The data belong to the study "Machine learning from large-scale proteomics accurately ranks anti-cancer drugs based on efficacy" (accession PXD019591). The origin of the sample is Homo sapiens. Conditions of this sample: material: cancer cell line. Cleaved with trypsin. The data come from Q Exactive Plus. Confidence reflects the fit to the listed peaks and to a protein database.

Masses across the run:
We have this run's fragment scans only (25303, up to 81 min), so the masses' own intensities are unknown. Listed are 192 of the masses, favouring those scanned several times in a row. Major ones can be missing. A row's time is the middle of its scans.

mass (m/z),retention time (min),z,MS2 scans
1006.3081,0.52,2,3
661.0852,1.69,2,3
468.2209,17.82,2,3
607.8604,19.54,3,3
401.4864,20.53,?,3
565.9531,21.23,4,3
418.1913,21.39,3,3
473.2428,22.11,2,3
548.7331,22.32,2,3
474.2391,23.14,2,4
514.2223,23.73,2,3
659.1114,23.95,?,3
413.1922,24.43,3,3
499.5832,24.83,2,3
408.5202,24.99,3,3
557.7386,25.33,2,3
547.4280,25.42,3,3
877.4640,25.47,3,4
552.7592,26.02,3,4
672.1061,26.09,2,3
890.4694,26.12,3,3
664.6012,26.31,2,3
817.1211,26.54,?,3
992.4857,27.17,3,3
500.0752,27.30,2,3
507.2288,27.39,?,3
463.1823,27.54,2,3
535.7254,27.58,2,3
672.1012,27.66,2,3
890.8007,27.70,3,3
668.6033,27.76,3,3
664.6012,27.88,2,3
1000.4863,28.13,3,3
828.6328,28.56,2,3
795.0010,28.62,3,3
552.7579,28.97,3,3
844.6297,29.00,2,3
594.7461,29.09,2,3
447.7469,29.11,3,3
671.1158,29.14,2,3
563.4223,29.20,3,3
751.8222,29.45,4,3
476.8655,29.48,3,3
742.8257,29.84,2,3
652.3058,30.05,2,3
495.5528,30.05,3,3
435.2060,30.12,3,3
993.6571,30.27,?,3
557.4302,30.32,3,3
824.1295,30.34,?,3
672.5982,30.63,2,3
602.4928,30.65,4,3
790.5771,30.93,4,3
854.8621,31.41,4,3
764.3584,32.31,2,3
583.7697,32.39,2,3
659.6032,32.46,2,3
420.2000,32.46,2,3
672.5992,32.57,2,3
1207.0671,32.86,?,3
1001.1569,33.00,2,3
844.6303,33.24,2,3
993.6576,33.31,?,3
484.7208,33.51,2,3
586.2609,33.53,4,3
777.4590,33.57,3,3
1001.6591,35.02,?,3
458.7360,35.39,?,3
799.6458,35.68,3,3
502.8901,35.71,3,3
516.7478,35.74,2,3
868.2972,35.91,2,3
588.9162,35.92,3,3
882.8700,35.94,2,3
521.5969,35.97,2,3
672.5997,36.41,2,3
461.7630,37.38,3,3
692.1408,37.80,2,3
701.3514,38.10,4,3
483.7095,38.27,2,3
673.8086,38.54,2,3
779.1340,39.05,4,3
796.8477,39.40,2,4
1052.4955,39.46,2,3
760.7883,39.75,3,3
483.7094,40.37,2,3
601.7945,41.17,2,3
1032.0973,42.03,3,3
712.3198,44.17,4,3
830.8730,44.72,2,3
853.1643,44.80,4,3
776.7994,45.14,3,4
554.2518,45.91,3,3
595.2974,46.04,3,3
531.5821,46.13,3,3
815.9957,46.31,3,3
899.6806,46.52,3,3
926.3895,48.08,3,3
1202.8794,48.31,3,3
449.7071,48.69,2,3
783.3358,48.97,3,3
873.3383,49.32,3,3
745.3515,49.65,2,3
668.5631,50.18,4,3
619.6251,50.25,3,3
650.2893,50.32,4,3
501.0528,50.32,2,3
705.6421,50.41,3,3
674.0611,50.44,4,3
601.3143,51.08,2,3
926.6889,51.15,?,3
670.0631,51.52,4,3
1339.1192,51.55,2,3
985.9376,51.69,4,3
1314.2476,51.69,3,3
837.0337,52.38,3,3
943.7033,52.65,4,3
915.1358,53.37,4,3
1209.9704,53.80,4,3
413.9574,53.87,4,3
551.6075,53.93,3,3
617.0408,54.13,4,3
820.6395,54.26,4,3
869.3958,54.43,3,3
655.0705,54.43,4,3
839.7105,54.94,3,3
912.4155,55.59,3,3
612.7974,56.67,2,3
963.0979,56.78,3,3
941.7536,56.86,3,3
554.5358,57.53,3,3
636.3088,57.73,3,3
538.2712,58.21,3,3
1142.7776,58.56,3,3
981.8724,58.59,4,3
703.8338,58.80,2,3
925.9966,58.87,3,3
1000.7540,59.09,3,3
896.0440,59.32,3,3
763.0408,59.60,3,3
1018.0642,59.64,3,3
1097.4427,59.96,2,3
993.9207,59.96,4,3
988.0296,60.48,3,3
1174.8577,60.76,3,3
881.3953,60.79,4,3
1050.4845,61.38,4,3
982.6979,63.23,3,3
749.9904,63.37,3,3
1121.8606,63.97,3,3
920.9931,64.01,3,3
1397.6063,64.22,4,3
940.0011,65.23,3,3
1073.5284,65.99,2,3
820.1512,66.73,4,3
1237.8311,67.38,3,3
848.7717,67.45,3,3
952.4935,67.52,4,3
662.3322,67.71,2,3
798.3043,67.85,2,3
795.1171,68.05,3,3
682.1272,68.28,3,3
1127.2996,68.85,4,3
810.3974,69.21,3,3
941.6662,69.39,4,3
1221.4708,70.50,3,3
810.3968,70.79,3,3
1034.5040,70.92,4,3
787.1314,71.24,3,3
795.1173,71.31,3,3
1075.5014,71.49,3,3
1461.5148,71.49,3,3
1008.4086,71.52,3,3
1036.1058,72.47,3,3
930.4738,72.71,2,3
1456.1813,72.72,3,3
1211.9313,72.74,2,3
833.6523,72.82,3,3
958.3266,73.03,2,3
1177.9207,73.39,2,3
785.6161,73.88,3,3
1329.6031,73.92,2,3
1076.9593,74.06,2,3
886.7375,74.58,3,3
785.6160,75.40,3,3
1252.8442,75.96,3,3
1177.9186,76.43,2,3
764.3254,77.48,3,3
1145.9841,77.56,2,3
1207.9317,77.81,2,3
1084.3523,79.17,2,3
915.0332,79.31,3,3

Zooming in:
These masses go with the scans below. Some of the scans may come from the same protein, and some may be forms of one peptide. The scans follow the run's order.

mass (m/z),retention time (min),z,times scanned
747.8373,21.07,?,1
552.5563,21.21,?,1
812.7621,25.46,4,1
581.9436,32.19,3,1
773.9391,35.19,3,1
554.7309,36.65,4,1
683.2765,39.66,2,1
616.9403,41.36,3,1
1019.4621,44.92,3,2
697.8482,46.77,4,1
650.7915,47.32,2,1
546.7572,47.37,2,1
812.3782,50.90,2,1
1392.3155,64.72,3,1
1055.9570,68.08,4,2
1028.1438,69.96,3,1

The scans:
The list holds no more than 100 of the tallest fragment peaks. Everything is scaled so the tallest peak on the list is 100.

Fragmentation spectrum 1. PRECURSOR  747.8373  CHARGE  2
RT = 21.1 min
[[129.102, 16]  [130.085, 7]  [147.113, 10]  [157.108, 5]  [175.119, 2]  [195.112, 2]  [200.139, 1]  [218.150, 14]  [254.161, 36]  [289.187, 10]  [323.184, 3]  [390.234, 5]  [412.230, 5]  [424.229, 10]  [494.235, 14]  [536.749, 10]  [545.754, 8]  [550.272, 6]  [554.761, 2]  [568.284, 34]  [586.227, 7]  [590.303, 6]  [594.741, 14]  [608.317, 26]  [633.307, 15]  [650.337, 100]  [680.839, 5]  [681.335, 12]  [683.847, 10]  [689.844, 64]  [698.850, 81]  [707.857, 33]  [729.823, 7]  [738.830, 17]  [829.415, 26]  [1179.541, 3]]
Candidate: RPSASS[Phospho]PNNNTAAK - 75%; or RPSAS[Phospho]SPNNNTAAK - 20%
Ions assigned for the first candidate: [(129.102, "y1-H2O"), (130.085, "y1-NH3"), (147.113, "y1"), (200.139, "y2-H2O"), (218.150, "y2"), (254.161, "b2"), (289.187, "y3"), (323.184, "b3-H2O"), (390.234, "y4"), (412.230, "b4"), (554.761, "b11-H3PO4^2"), (568.284, "b6-H3PO4"), (594.741, "b11-H2O^2"), (698.850, "precursor-H3PO4^2"), (738.830, "precursor-H2O^2"), (829.415, "y8"), (1179.541, "b12-H3PO4")]

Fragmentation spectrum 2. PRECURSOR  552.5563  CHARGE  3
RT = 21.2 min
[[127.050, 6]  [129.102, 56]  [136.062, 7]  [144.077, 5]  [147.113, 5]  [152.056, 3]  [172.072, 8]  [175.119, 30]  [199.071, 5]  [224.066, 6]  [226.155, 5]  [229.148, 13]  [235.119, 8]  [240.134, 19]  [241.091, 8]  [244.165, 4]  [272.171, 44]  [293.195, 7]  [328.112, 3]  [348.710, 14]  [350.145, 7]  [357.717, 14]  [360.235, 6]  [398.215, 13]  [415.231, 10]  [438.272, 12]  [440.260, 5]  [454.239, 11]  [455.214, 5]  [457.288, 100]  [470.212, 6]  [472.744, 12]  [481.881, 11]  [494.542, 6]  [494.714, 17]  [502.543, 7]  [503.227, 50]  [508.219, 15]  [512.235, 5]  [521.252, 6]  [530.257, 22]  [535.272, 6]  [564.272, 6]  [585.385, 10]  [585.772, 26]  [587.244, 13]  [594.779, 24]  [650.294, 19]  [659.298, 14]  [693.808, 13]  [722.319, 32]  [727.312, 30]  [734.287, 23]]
Candidate: NGS[Phospho]EEDDDEKPGKR - 99%
Ions assigned: [(144.077, "a2"), (172.072, "b2"), (175.119, "y1"), (226.155, "int(KP)"), (229.148, "y4^2"), (241.091, "b3-H3PO4"), (293.195, "y5^2"), (348.710, "y6-H2O^2"), (357.717, "y6^2"), (360.235, "y3"), (415.231, "y7^2"), (440.260, "y4-NH3"), (457.288, "y4"), (472.744, "y8^2"), (521.252, "y9-H2O^2"), (530.257, "y9^2"), (585.385, "y5"), (585.772, "y10-H2O^2"), (594.779, "y10^2"), (650.294, "y11-H2O^2"), (659.298, "y11^2"), (693.808, "y12-H3PO4^2"), (722.319, "y13-H3PO4^2"), (734.287, "y12-NH3^2")]

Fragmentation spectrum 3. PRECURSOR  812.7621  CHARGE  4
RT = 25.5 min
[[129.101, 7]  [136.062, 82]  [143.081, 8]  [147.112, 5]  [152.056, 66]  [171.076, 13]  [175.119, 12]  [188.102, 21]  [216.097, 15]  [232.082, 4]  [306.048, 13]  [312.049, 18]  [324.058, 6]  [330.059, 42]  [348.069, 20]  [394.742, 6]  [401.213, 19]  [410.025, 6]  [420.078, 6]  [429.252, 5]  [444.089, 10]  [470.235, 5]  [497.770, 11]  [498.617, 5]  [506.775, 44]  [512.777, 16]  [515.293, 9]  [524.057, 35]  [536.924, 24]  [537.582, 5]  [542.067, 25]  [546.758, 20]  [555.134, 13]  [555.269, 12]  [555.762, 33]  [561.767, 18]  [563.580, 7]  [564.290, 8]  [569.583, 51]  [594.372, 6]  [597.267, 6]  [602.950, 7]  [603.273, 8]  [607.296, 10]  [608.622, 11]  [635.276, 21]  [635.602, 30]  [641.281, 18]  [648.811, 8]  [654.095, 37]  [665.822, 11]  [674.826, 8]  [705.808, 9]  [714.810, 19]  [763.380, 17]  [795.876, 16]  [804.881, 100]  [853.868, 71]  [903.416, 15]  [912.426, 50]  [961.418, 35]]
Candidate: none found

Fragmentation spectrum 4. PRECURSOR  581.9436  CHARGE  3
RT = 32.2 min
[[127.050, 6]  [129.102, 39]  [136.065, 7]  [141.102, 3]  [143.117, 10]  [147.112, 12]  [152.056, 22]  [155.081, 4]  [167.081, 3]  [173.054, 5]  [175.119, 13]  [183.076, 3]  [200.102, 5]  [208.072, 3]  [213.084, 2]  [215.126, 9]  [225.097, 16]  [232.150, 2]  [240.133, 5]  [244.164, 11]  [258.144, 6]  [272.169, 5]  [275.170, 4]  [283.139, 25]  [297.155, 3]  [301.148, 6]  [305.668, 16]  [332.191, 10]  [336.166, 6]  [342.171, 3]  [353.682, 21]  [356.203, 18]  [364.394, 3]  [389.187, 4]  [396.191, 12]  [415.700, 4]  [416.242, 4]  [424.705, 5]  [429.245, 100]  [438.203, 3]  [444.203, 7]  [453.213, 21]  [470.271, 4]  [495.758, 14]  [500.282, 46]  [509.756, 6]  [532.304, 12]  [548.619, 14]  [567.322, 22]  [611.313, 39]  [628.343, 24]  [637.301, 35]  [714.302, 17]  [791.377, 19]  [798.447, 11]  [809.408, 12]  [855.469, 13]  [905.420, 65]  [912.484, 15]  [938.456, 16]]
Candidate: AQRPDS[Phospho]PGGGLQAPGQK - 99%
Ions assigned: [(129.102, "y1-H2O"), (147.112, "y1"), (155.081, "int(PG)"), (183.076, "b2-NH3"), (200.102, "b2"), (213.084, "int(PD)"), (215.126, "y4^2"), (258.144, "y2-NH3"), (275.170, "y2"), (283.139, "int(PGQ)"), (297.155, "int(QAP)"), (332.191, "y3"), (356.203, "b3"), (396.191, "b8-H3PO4^2"), (424.705, "b9-H3PO4^2"), (429.245, "y4"), (453.213, "b10-H3PO4^2"), (500.282, "y5"), (509.756, "b11-H3PO4^2"), (611.313, "y6-NH3"), (628.343, "y6"), (637.301, "b6-H3PO4"), (791.377, "b8-H3PO4"), (798.447, "y8"), (855.469, "y9"), (905.420, "b10-H3PO4"), (912.484, "y10")]

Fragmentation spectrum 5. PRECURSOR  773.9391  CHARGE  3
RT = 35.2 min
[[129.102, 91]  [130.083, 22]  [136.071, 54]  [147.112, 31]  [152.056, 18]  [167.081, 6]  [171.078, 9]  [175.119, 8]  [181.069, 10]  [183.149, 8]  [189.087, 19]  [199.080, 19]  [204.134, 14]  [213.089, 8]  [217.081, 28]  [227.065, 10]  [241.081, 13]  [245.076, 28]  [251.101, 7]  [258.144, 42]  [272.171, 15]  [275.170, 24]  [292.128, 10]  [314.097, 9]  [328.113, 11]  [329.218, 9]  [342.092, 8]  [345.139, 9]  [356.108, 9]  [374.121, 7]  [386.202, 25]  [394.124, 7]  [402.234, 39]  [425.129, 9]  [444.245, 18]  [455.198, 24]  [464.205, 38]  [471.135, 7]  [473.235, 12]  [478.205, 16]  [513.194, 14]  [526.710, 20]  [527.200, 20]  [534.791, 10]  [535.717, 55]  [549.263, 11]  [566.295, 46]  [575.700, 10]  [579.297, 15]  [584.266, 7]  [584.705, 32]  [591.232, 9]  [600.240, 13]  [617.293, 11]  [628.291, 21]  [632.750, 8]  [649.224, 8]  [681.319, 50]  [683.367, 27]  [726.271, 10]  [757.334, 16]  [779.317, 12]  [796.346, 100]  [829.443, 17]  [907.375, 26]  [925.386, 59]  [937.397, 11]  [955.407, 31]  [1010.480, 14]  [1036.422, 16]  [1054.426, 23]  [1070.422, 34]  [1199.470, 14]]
Candidate: KSLDS[Phospho]DES[Phospho]EDEEDDYQQK - 98%
Ions assigned: [(129.102, "y1-H2O"), (147.112, "y1"), (258.144, "y2-NH3"), (275.170, "y2"), (329.218, "b3"), (356.108, "int(EDE-H2O)"), (374.121, "int(EDE)"), (386.202, "y3-NH3"), (394.124, "int(DDY)"), (444.245, "b4"), (549.263, "y4-NH3"), (566.295, "y4"), (584.705, "b10-H3PO4^2"), (628.291, "b6-H3PO4"), (649.224, "b11-H3PO4^2"), (681.319, "y5"), (726.271, "b6"), (757.334, "b7-H3PO4"), (779.317, "y6-NH3"), (796.346, "y6"), (907.375, "y7-H2O"), (925.386, "y7"), (1036.422, "y8-H2O"), (1054.426, "y8")]

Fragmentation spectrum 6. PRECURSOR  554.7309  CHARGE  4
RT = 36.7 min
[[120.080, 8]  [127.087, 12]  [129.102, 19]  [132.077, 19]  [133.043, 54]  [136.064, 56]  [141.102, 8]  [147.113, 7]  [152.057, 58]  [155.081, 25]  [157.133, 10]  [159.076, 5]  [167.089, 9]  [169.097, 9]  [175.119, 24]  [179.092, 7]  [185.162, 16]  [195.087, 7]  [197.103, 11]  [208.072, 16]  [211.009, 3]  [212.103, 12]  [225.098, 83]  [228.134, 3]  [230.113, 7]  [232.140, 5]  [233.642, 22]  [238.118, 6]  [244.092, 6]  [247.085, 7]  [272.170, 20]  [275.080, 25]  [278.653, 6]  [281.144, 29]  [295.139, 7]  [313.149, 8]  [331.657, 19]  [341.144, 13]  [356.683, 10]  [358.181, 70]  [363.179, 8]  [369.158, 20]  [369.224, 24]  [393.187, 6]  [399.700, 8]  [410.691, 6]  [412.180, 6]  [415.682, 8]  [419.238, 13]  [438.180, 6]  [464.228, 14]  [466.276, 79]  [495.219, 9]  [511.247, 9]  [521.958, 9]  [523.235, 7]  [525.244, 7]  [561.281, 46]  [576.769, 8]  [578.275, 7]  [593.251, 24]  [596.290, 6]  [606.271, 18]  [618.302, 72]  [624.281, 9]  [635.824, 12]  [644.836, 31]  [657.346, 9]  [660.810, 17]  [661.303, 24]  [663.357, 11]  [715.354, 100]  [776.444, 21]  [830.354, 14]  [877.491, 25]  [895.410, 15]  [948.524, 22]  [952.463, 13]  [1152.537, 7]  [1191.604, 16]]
Candidate: ENHGQADHS[Phospho]PSM[Oxidation]TATHFPR - 70%; or ENHGQADHSPS[Phospho]M[Oxidation]TATHFPR - 10%; or ENHGQADHSPSM[Oxidation]T[Phospho]ATHFPR - 5%
Ions assigned for the first candidate: [(120.080, "imm. F"), (175.119, "y1"), (244.092, "b2"), (272.170, "y2"), (278.653, "y4^2"), (419.238, "y3"), (438.180, "b4"), (657.346, "y5")]

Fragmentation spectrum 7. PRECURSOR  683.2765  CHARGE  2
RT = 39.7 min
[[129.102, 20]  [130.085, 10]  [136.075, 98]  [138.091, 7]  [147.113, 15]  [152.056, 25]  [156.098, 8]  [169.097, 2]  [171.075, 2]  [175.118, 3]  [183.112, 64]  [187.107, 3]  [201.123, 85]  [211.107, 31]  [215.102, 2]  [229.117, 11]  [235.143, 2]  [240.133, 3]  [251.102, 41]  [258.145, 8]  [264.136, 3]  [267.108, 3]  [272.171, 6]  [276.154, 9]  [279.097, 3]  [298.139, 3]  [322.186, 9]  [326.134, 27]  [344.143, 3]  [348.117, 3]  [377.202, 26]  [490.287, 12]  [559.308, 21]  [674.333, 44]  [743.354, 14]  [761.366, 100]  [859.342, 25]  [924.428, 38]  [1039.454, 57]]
Candidate: EVDYSDS[Phospho]LTEK - 98%
Ions assigned: [(129.102, "y1-H2O"), (130.085, "y1-NH3"), (136.075, "imm. Y"), (147.113, "y1"), (187.107, "int(VD-CO)"), (201.123, "a2"), (211.107, "b2-H2O"), (215.102, "int(VD)"), (229.117, "b2"), (251.102, "int(YS)"), (258.145, "y2-H2O"), (276.154, "y2"), (279.097, "int(DY)"), (326.134, "b3-H2O"), (344.143, "b3"), (377.202, "y3"), (490.287, "y4"), (559.308, "y5-H3PO4"), (674.333, "y6-H3PO4"), (761.366, "y7-H3PO4"), (859.342, "y7"), (924.428, "y8-H3PO4"), (1039.454, "y9-H3PO4")]

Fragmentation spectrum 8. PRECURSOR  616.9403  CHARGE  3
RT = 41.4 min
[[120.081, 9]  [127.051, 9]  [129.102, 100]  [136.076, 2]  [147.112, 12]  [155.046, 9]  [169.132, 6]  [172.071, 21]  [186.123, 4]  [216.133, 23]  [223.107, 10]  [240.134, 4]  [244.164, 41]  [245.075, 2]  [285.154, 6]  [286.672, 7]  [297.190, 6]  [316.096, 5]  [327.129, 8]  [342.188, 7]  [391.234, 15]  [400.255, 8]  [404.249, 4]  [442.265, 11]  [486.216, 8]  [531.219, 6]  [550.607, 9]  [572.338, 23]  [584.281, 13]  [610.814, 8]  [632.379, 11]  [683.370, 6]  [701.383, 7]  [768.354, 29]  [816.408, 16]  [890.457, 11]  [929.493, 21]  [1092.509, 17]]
Candidate: SKS[Phospho]MDKSDEELQFPK - 98%
Ions assigned: [(120.081, "imm. F"), (129.102, "y1-H2O"), (147.112, "y1"), (216.133, "b2"), (244.164, "y2"), (285.154, "b3-H3PO4"), (391.234, "y3"), (531.219, "b5-H3PO4"), (584.281, "precursor-H3PO4^3"), (610.814, "y10^2"), (632.379, "y5"), (768.354, "y13-H3PO4^2"), (890.457, "y7"), (1092.509, "y9")]

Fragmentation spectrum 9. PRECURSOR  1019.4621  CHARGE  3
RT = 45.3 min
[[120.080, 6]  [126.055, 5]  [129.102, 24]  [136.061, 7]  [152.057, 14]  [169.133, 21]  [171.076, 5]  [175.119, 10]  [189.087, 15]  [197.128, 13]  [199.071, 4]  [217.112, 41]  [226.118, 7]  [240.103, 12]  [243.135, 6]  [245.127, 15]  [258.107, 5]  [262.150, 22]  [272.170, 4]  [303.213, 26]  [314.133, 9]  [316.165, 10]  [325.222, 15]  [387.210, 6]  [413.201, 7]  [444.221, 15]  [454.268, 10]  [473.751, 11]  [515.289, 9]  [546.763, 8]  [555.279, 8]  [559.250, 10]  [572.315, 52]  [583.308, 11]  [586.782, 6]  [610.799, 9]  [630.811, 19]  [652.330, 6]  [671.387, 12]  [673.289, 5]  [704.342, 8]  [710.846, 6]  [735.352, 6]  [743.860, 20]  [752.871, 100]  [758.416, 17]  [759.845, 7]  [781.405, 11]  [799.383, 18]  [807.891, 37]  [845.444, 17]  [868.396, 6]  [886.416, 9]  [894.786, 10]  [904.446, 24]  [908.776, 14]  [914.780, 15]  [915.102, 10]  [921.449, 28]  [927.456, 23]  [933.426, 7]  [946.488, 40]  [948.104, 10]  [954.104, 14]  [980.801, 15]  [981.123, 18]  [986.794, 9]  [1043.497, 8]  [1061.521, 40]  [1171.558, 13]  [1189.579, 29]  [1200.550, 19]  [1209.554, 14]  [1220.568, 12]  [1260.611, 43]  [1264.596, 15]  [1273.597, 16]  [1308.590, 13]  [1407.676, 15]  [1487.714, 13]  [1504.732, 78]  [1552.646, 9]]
Candidate: SEPVKEESS[Phospho]ELEQPFAQDTSSVGPDRK - 90%; or SEPVKEES[Phospho]SELEQPFAQDTSSVGPDRK - 10%
Ions assigned for the first candidate: [(120.080, "imm. F"), (129.102, "y1-H2O"), (169.133, "int(PV-CO)"), (189.087, "a2"), (197.128, "int(PV)"), (199.071, "b2-H2O"), (226.118, "int(QP)"), (243.135, "int(EL)"), (245.127, "int(PF)"), (258.107, "int(EQ)"), (262.150, "b5-H2O^2"), (303.213, "y2"), (314.133, "b3"), (316.165, "int(PFA)"), (325.222, "int(PVK)"), (413.201, "b4"), (444.221, "int(QPFA)"), (454.268, "int(EPVK)"), (473.751, "y9^2"), (515.289, "y4"), (555.279, "y5-NH3"), (559.250, "int(PFAQD)"), (572.315, "y5"), (583.308, "int(PVKEE)"), (586.782, "y11-NH3^2"), (630.811, "y12^2"), (652.330, "b6-H2O"), (671.387, "y6"), (704.342, "y13^2"), (743.860, "y14-H2O^2"), (752.871, "y14^2"), (758.416, "y7"), (799.383, "b7"), (807.891, "y15-H2O^2"), (845.444, "y8"), (868.396, "b8-H2O"), (886.416, "b8"), (946.488, "y9"), (986.794, "precursor-H3PO4^3"), (1043.497, "y10-H2O"), (1061.521, "y10"), (1171.558, "y11-H2O"), (1189.579, "y11"), (1209.554, "y22-H3PO4^2"), (1260.611, "y12"), (1273.597, "y23-H3PO4^2"), (1407.676, "y13"), (1487.714, "y14-NH3"), (1504.732, "y14"), (1552.646, "b13")]

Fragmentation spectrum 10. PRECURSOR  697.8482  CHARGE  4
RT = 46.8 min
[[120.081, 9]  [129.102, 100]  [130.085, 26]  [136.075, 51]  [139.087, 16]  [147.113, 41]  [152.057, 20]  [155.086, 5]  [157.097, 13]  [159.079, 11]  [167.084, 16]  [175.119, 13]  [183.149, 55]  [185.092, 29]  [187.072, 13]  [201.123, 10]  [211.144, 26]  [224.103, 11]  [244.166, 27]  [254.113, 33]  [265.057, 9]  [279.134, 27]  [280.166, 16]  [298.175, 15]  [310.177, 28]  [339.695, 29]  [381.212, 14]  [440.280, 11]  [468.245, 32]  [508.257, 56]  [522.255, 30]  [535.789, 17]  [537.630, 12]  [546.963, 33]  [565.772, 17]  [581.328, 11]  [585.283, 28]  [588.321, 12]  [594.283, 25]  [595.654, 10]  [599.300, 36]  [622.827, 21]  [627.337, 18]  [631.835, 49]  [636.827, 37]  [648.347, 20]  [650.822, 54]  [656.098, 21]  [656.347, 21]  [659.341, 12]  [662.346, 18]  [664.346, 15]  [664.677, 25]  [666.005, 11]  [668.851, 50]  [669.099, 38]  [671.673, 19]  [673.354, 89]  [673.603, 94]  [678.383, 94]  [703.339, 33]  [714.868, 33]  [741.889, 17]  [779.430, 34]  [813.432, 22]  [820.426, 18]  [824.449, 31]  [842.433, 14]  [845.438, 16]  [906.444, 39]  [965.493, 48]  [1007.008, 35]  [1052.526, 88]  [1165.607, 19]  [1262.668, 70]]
Candidate: S[Phospho]PSGDRPAVGHSGLKPLSGETPLSAYK - 75%; or SPS[Phospho]GDRPAVGHSGLKPLSGETPLSAYK - 25%
Ions assigned for the first candidate: [(129.102, "y1-H2O"), (130.085, "y1-NH3"), (136.075, "imm. Y"), (147.113, "y1"), (157.097, "int(VG)"), (167.084, "b2-H3PO4"), (183.149, "int(PL-CO)"), (185.092, "int(PS)"), (187.072, "int(GE)"), (201.123, "int(LS)"), (211.144, "int(PL)"), (254.113, "b3-H3PO4"), (265.057, "b2"), (280.166, "int(PLS-H2O)"), (298.175, "int(PLS)"), (310.177, "y2"), (339.695, "y6^2"), (381.212, "y3"), (468.245, "y4"), (522.255, "b11-H3PO4^2"), (565.772, "b12-H3PO4^2"), (581.328, "y5"), (594.283, "b13-H3PO4^2"), (595.654, "y17^3"), (622.827, "y12-H2O^2"), (631.835, "y12^2"), (650.822, "b14-H3PO4^2"), (656.098, "y26^4"), (656.347, "y26^4 13C"), (673.354, "precursor-H3PO4^4"), (673.603, "precursor-H3PO4^4 13C"), (678.383, "y6"), (714.868, "b15-H3PO4^2"), (779.430, "y7"), (824.449, "y16^2"), (906.444, "b10-H3PO4"), (965.493, "y9"), (1007.008, "b21-H3PO4^2"), (1052.526, "y10"), (1165.607, "y11"), (1262.668, "y12")]

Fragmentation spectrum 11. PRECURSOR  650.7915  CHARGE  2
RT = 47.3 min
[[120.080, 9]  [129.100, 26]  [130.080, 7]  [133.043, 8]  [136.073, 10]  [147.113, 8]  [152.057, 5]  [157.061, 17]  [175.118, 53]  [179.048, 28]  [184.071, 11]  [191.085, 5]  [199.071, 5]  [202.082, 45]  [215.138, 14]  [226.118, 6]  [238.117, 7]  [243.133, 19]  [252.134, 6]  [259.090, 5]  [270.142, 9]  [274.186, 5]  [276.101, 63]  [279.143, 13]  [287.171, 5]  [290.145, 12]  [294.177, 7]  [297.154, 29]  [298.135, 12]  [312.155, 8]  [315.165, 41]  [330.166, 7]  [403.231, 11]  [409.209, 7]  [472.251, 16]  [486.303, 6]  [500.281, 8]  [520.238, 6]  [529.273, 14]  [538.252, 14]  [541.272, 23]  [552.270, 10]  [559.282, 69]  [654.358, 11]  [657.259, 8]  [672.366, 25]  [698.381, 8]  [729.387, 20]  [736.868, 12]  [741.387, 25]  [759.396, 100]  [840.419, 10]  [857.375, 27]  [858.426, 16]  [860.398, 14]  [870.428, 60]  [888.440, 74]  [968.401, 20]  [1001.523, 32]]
Candidate: NSLESISS[Phospho]IDR - 90%; or NSLESIS[Phospho]SIDR - 5%
Ions assigned for the first candidate: [(175.118, "y1"), (184.071, "b2-H2O"), (202.082, "b2"), (215.138, "int(LE-CO)"), (243.133, "int(LE)"), (287.171, "a3"), (290.145, "y2"), (297.154, "b3-H2O"), (298.135, "b3-NH3"), (312.155, "int(SLE-H2O)"), (315.165, "b3"), (330.166, "int(SLE)"), (403.231, "y3"), (472.251, "y4-H3PO4"), (559.282, "y5-H3PO4"), (657.259, "y5"), (672.366, "y6-H3PO4"), (759.396, "y7-H3PO4"), (857.375, "y7"), (888.440, "y8-H3PO4"), (968.401, "y8-H2O"), (1001.523, "y9-H3PO4")]

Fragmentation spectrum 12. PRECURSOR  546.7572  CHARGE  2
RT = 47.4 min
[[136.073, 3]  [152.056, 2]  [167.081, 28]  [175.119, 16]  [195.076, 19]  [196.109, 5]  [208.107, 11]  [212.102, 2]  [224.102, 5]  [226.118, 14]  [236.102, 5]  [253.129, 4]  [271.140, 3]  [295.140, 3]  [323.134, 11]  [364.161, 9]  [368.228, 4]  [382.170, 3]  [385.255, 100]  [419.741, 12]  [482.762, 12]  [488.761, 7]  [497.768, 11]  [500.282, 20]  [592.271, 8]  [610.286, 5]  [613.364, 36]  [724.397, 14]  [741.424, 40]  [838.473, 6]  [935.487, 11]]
Candidate: SS[Phospho]PQLDPLR - 65%; or S[Phospho]SPQLDPLR - 35%
Ions assigned for the first candidate: [(175.119, "y1"), (226.118, "int(PQ)"), (368.228, "y3-NH3"), (382.170, "b4-H3PO4"), (385.255, "y3"), (419.741, "y7^2"), (497.768, "precursor-H3PO4^2"), (500.282, "y4"), (610.286, "b6-H3PO4"), (613.364, "y5"), (724.397, "y6-NH3"), (741.424, "y6"), (838.473, "y7")]

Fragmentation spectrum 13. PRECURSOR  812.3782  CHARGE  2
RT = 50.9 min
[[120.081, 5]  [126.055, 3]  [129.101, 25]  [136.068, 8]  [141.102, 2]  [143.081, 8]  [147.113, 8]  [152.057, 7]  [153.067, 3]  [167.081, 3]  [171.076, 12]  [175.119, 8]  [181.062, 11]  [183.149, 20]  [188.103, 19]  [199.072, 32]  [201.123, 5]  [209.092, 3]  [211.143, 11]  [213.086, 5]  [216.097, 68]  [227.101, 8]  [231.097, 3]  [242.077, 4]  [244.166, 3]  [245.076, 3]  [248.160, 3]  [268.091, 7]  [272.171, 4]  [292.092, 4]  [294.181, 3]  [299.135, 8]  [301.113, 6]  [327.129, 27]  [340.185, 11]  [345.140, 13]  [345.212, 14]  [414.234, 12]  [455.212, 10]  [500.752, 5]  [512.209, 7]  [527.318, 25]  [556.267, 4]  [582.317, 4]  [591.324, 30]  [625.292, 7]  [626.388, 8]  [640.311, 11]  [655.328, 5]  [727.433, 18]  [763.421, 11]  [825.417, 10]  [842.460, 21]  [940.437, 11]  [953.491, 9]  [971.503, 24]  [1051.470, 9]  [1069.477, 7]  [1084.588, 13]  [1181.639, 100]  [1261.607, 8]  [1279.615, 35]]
Candidate: NTEPLEDTVLS[Phospho]PTK - 99%
Ions assigned: [(129.101, "y1-H2O"), (147.113, "y1"), (183.149, "int(PL-CO)"), (188.103, "a2"), (199.072, "b2-NH3"), (201.123, "int(TV)"), (209.092, "int(EP-H2O)"), (211.143, "int(PL)"), (213.086, "int(TE-H2O)"), (216.097, "b2"), (227.101, "int(EP)"), (231.097, "int(TE)"), (245.076, "int(ED)"), (248.160, "y2"), (327.129, "b3-H2O"), (340.185, "int(EPL)"), (345.140, "b3"), (345.212, "y3"), (414.234, "y4-H3PO4"), (455.212, "int(PLED)"), (512.209, "y4"), (527.318, "y5-H3PO4"), (591.324, "y11-H3PO4^2"), (625.292, "y5"), (626.388, "y6-H3PO4"), (640.311, "y11^2"), (655.328, "int(PLEDTV)"), (727.433, "y7-H3PO4"), (825.417, "y7"), (842.460, "y8-H3PO4"), (940.437, "y8"), (971.503, "y9-H3PO4"), (1051.470, "y9-H2O"), (1069.477, "y9"), (1084.588, "y10-H3PO4"), (1181.639, "y11-H3PO4"), (1261.607, "y11-H2O"), (1279.615, "y11")]

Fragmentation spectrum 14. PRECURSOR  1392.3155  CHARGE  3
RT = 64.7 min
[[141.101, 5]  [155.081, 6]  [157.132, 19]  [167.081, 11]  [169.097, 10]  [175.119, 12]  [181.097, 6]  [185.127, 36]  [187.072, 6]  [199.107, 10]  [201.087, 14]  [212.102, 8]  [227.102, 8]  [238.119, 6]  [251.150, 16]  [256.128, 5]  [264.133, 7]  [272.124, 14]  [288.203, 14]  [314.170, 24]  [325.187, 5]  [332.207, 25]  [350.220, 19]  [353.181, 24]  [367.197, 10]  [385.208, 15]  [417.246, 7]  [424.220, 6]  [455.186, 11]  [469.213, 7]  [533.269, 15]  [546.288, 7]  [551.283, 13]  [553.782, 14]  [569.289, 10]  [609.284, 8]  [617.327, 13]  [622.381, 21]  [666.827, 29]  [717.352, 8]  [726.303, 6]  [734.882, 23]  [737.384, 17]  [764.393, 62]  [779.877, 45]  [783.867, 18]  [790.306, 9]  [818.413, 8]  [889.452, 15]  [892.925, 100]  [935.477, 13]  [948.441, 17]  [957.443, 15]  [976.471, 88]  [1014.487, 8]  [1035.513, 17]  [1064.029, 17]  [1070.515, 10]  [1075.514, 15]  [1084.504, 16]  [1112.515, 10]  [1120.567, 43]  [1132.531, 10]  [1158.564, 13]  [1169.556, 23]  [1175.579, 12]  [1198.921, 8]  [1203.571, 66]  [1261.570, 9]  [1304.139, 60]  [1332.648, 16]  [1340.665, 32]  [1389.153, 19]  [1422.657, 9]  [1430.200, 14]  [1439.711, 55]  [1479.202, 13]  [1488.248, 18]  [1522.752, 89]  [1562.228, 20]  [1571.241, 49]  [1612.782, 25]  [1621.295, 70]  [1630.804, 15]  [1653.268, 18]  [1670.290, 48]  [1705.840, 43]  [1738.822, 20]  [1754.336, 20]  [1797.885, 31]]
Candidate: LAEAPSPAPTPS[Phospho]PTPVEDLGPQTSTSPGRLS[Phospho]PDFAEELR - 55%; or LAEAPS[Phospho]PAPTPSPTPVEDLGPQTSTSPGRLS[Phospho]PDFAEELR - 15%; or LAEAPSPAPTPSPT[Phospho]PVEDLGPQTSTSPGRLS[Phospho]PDFAEELR - 15%; or LAEAPSPAPT[Phospho]PSPTPVEDLGPQTSTSPGRLS[Phospho]PDFAEELR - 10%
Ions assigned for the first candidate: [(157.132, "a2"), (175.119, "y1"), (185.127, "b2"), (238.119, "int(APS-H2O)"), (256.128, "int(APS)"), (272.124, "int(AEA)"), (288.203, "y2"), (314.170, "b3"), (353.181, "int(APSP)"), (367.197, "b4-H2O"), (385.208, "b4"), (417.246, "y3"), (546.288, "y4"), (551.283, "b6-H2O"), (569.289, "b6"), (617.327, "y5"), (734.882, "y13-H3PO4^2"), (737.384, "b8"), (764.393, "y6"), (783.867, "y13^2"), (935.477, "b10"), (976.471, "y8"), (1035.513, "y19-H3PO4^2"), (1064.029, "y20-H3PO4^2"), (1084.504, "y19^2"), (1120.567, "y21-H3PO4^2"), (1169.556, "y21^2"), (1340.665, "y25-H3PO4^2"), (1439.711, "y27-H3PO4^2")]

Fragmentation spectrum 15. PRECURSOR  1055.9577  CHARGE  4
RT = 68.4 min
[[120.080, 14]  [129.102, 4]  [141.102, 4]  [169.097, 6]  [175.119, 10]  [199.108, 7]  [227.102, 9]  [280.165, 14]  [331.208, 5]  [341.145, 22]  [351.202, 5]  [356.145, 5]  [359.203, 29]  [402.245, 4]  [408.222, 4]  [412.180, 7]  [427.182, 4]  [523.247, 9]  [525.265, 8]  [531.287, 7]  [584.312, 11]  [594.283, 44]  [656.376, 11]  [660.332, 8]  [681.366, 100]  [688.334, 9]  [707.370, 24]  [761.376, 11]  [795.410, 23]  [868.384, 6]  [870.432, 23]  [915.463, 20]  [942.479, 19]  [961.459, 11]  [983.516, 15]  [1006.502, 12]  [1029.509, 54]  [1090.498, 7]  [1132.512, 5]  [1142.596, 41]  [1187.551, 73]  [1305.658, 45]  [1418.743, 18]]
Candidate: no peptide assigned

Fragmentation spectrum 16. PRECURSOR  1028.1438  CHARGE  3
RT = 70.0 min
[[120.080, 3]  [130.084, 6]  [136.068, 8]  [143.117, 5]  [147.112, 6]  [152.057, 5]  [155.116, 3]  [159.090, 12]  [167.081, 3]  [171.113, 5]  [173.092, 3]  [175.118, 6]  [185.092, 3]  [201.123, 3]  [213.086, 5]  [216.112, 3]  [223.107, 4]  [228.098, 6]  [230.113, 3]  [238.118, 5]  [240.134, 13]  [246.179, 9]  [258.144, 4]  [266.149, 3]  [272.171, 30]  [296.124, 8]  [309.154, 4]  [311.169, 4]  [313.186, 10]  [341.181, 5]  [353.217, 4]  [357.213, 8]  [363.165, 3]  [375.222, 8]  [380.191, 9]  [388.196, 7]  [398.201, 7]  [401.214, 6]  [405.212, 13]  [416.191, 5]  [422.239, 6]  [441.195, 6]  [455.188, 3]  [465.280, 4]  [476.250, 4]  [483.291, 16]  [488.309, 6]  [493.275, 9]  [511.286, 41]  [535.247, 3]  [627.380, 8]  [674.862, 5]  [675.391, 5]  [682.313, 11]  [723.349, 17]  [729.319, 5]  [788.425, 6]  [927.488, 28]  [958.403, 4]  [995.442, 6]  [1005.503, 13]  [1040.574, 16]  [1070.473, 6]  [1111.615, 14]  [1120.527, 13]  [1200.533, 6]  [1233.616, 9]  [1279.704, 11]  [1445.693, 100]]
Candidate: TAGWPSEPGQGDLNPES[Phospho]PAALGQDLLEPR - 90%
Ions assigned: [(159.090, "imm. W"), (173.092, "b2"), (175.118, "y1"), (230.113, "b3"), (240.134, "int(PAA)"), (272.171, "y2"), (313.186, "int(AALG)"), (353.217, "int(PAAL)"), (388.196, "a4"), (401.214, "y3"), (416.191, "b4"), (455.188, "int(PGQGD)"), (627.380, "y5"), (674.862, "y13-H3PO4^2"), (729.319, "b7"), (927.488, "y8"), (1040.574, "y9"), (1111.615, "y10"), (1120.527, "y21-NH3^2"), (1279.704, "y12")]

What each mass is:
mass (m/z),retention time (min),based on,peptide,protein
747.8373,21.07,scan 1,RPSASS[Phospho]PNNNTAAK (site uncertain),PHF2
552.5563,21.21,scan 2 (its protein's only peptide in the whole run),NGS[Phospho]EEDDDEKPGKR,UBN2 (rests on one peptide)
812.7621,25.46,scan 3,unlabelled,-
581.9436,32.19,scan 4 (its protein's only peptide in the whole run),AQRPDS[Phospho]PGGGLQAPGQK,HABP4 (rests on one peptide)
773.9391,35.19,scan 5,KSLDS[Phospho]DES[Phospho]EDEEDDYQQK,PDAP1
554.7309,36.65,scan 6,ENHGQADHS[Phospho]PSM[Oxidation]TATHFPR (site uncertain),SH3BP1 (or a close relative)
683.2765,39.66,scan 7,EVDYSDS[Phospho]LTEK,SMARCA4
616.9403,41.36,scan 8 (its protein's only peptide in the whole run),SKS[Phospho]MDKSDEELQFPK,SPIRE1 (rests on one peptide)
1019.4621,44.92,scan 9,SEPVKEESS[Phospho]ELEQPFAQDTSSVGPDRK (site uncertain),SAFB (or a close relative)
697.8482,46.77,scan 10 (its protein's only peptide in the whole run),S[Phospho]PSGDRPAVGHSGLKPLSGETPLSAYK (site uncertain),ZC3H3 (rests on one peptide)
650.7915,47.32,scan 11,NSLESISS[Phospho]IDR (site uncertain),SCRIB
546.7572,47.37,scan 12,SS[Phospho]PQLDPLR (site uncertain),LSM14A
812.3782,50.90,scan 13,NTEPLEDTVLS[Phospho]PTK,POLR1G
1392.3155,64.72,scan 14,LAEAPSPAPTPS[Phospho]PTPVEDLGPQTSTSPGRLS[Phospho]PDFAEELR (site uncertain),a variant or close relative of SCRIB
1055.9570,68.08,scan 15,unlabelled,-
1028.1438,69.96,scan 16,TAGWPSEPGQGDLNPES[Phospho]PAALGQDLLEPR,RREB1

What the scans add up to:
- Scans 11 and 14: 2 peptides of Protein scribble homolog (SCRIB, Q14160) or of its close relatives.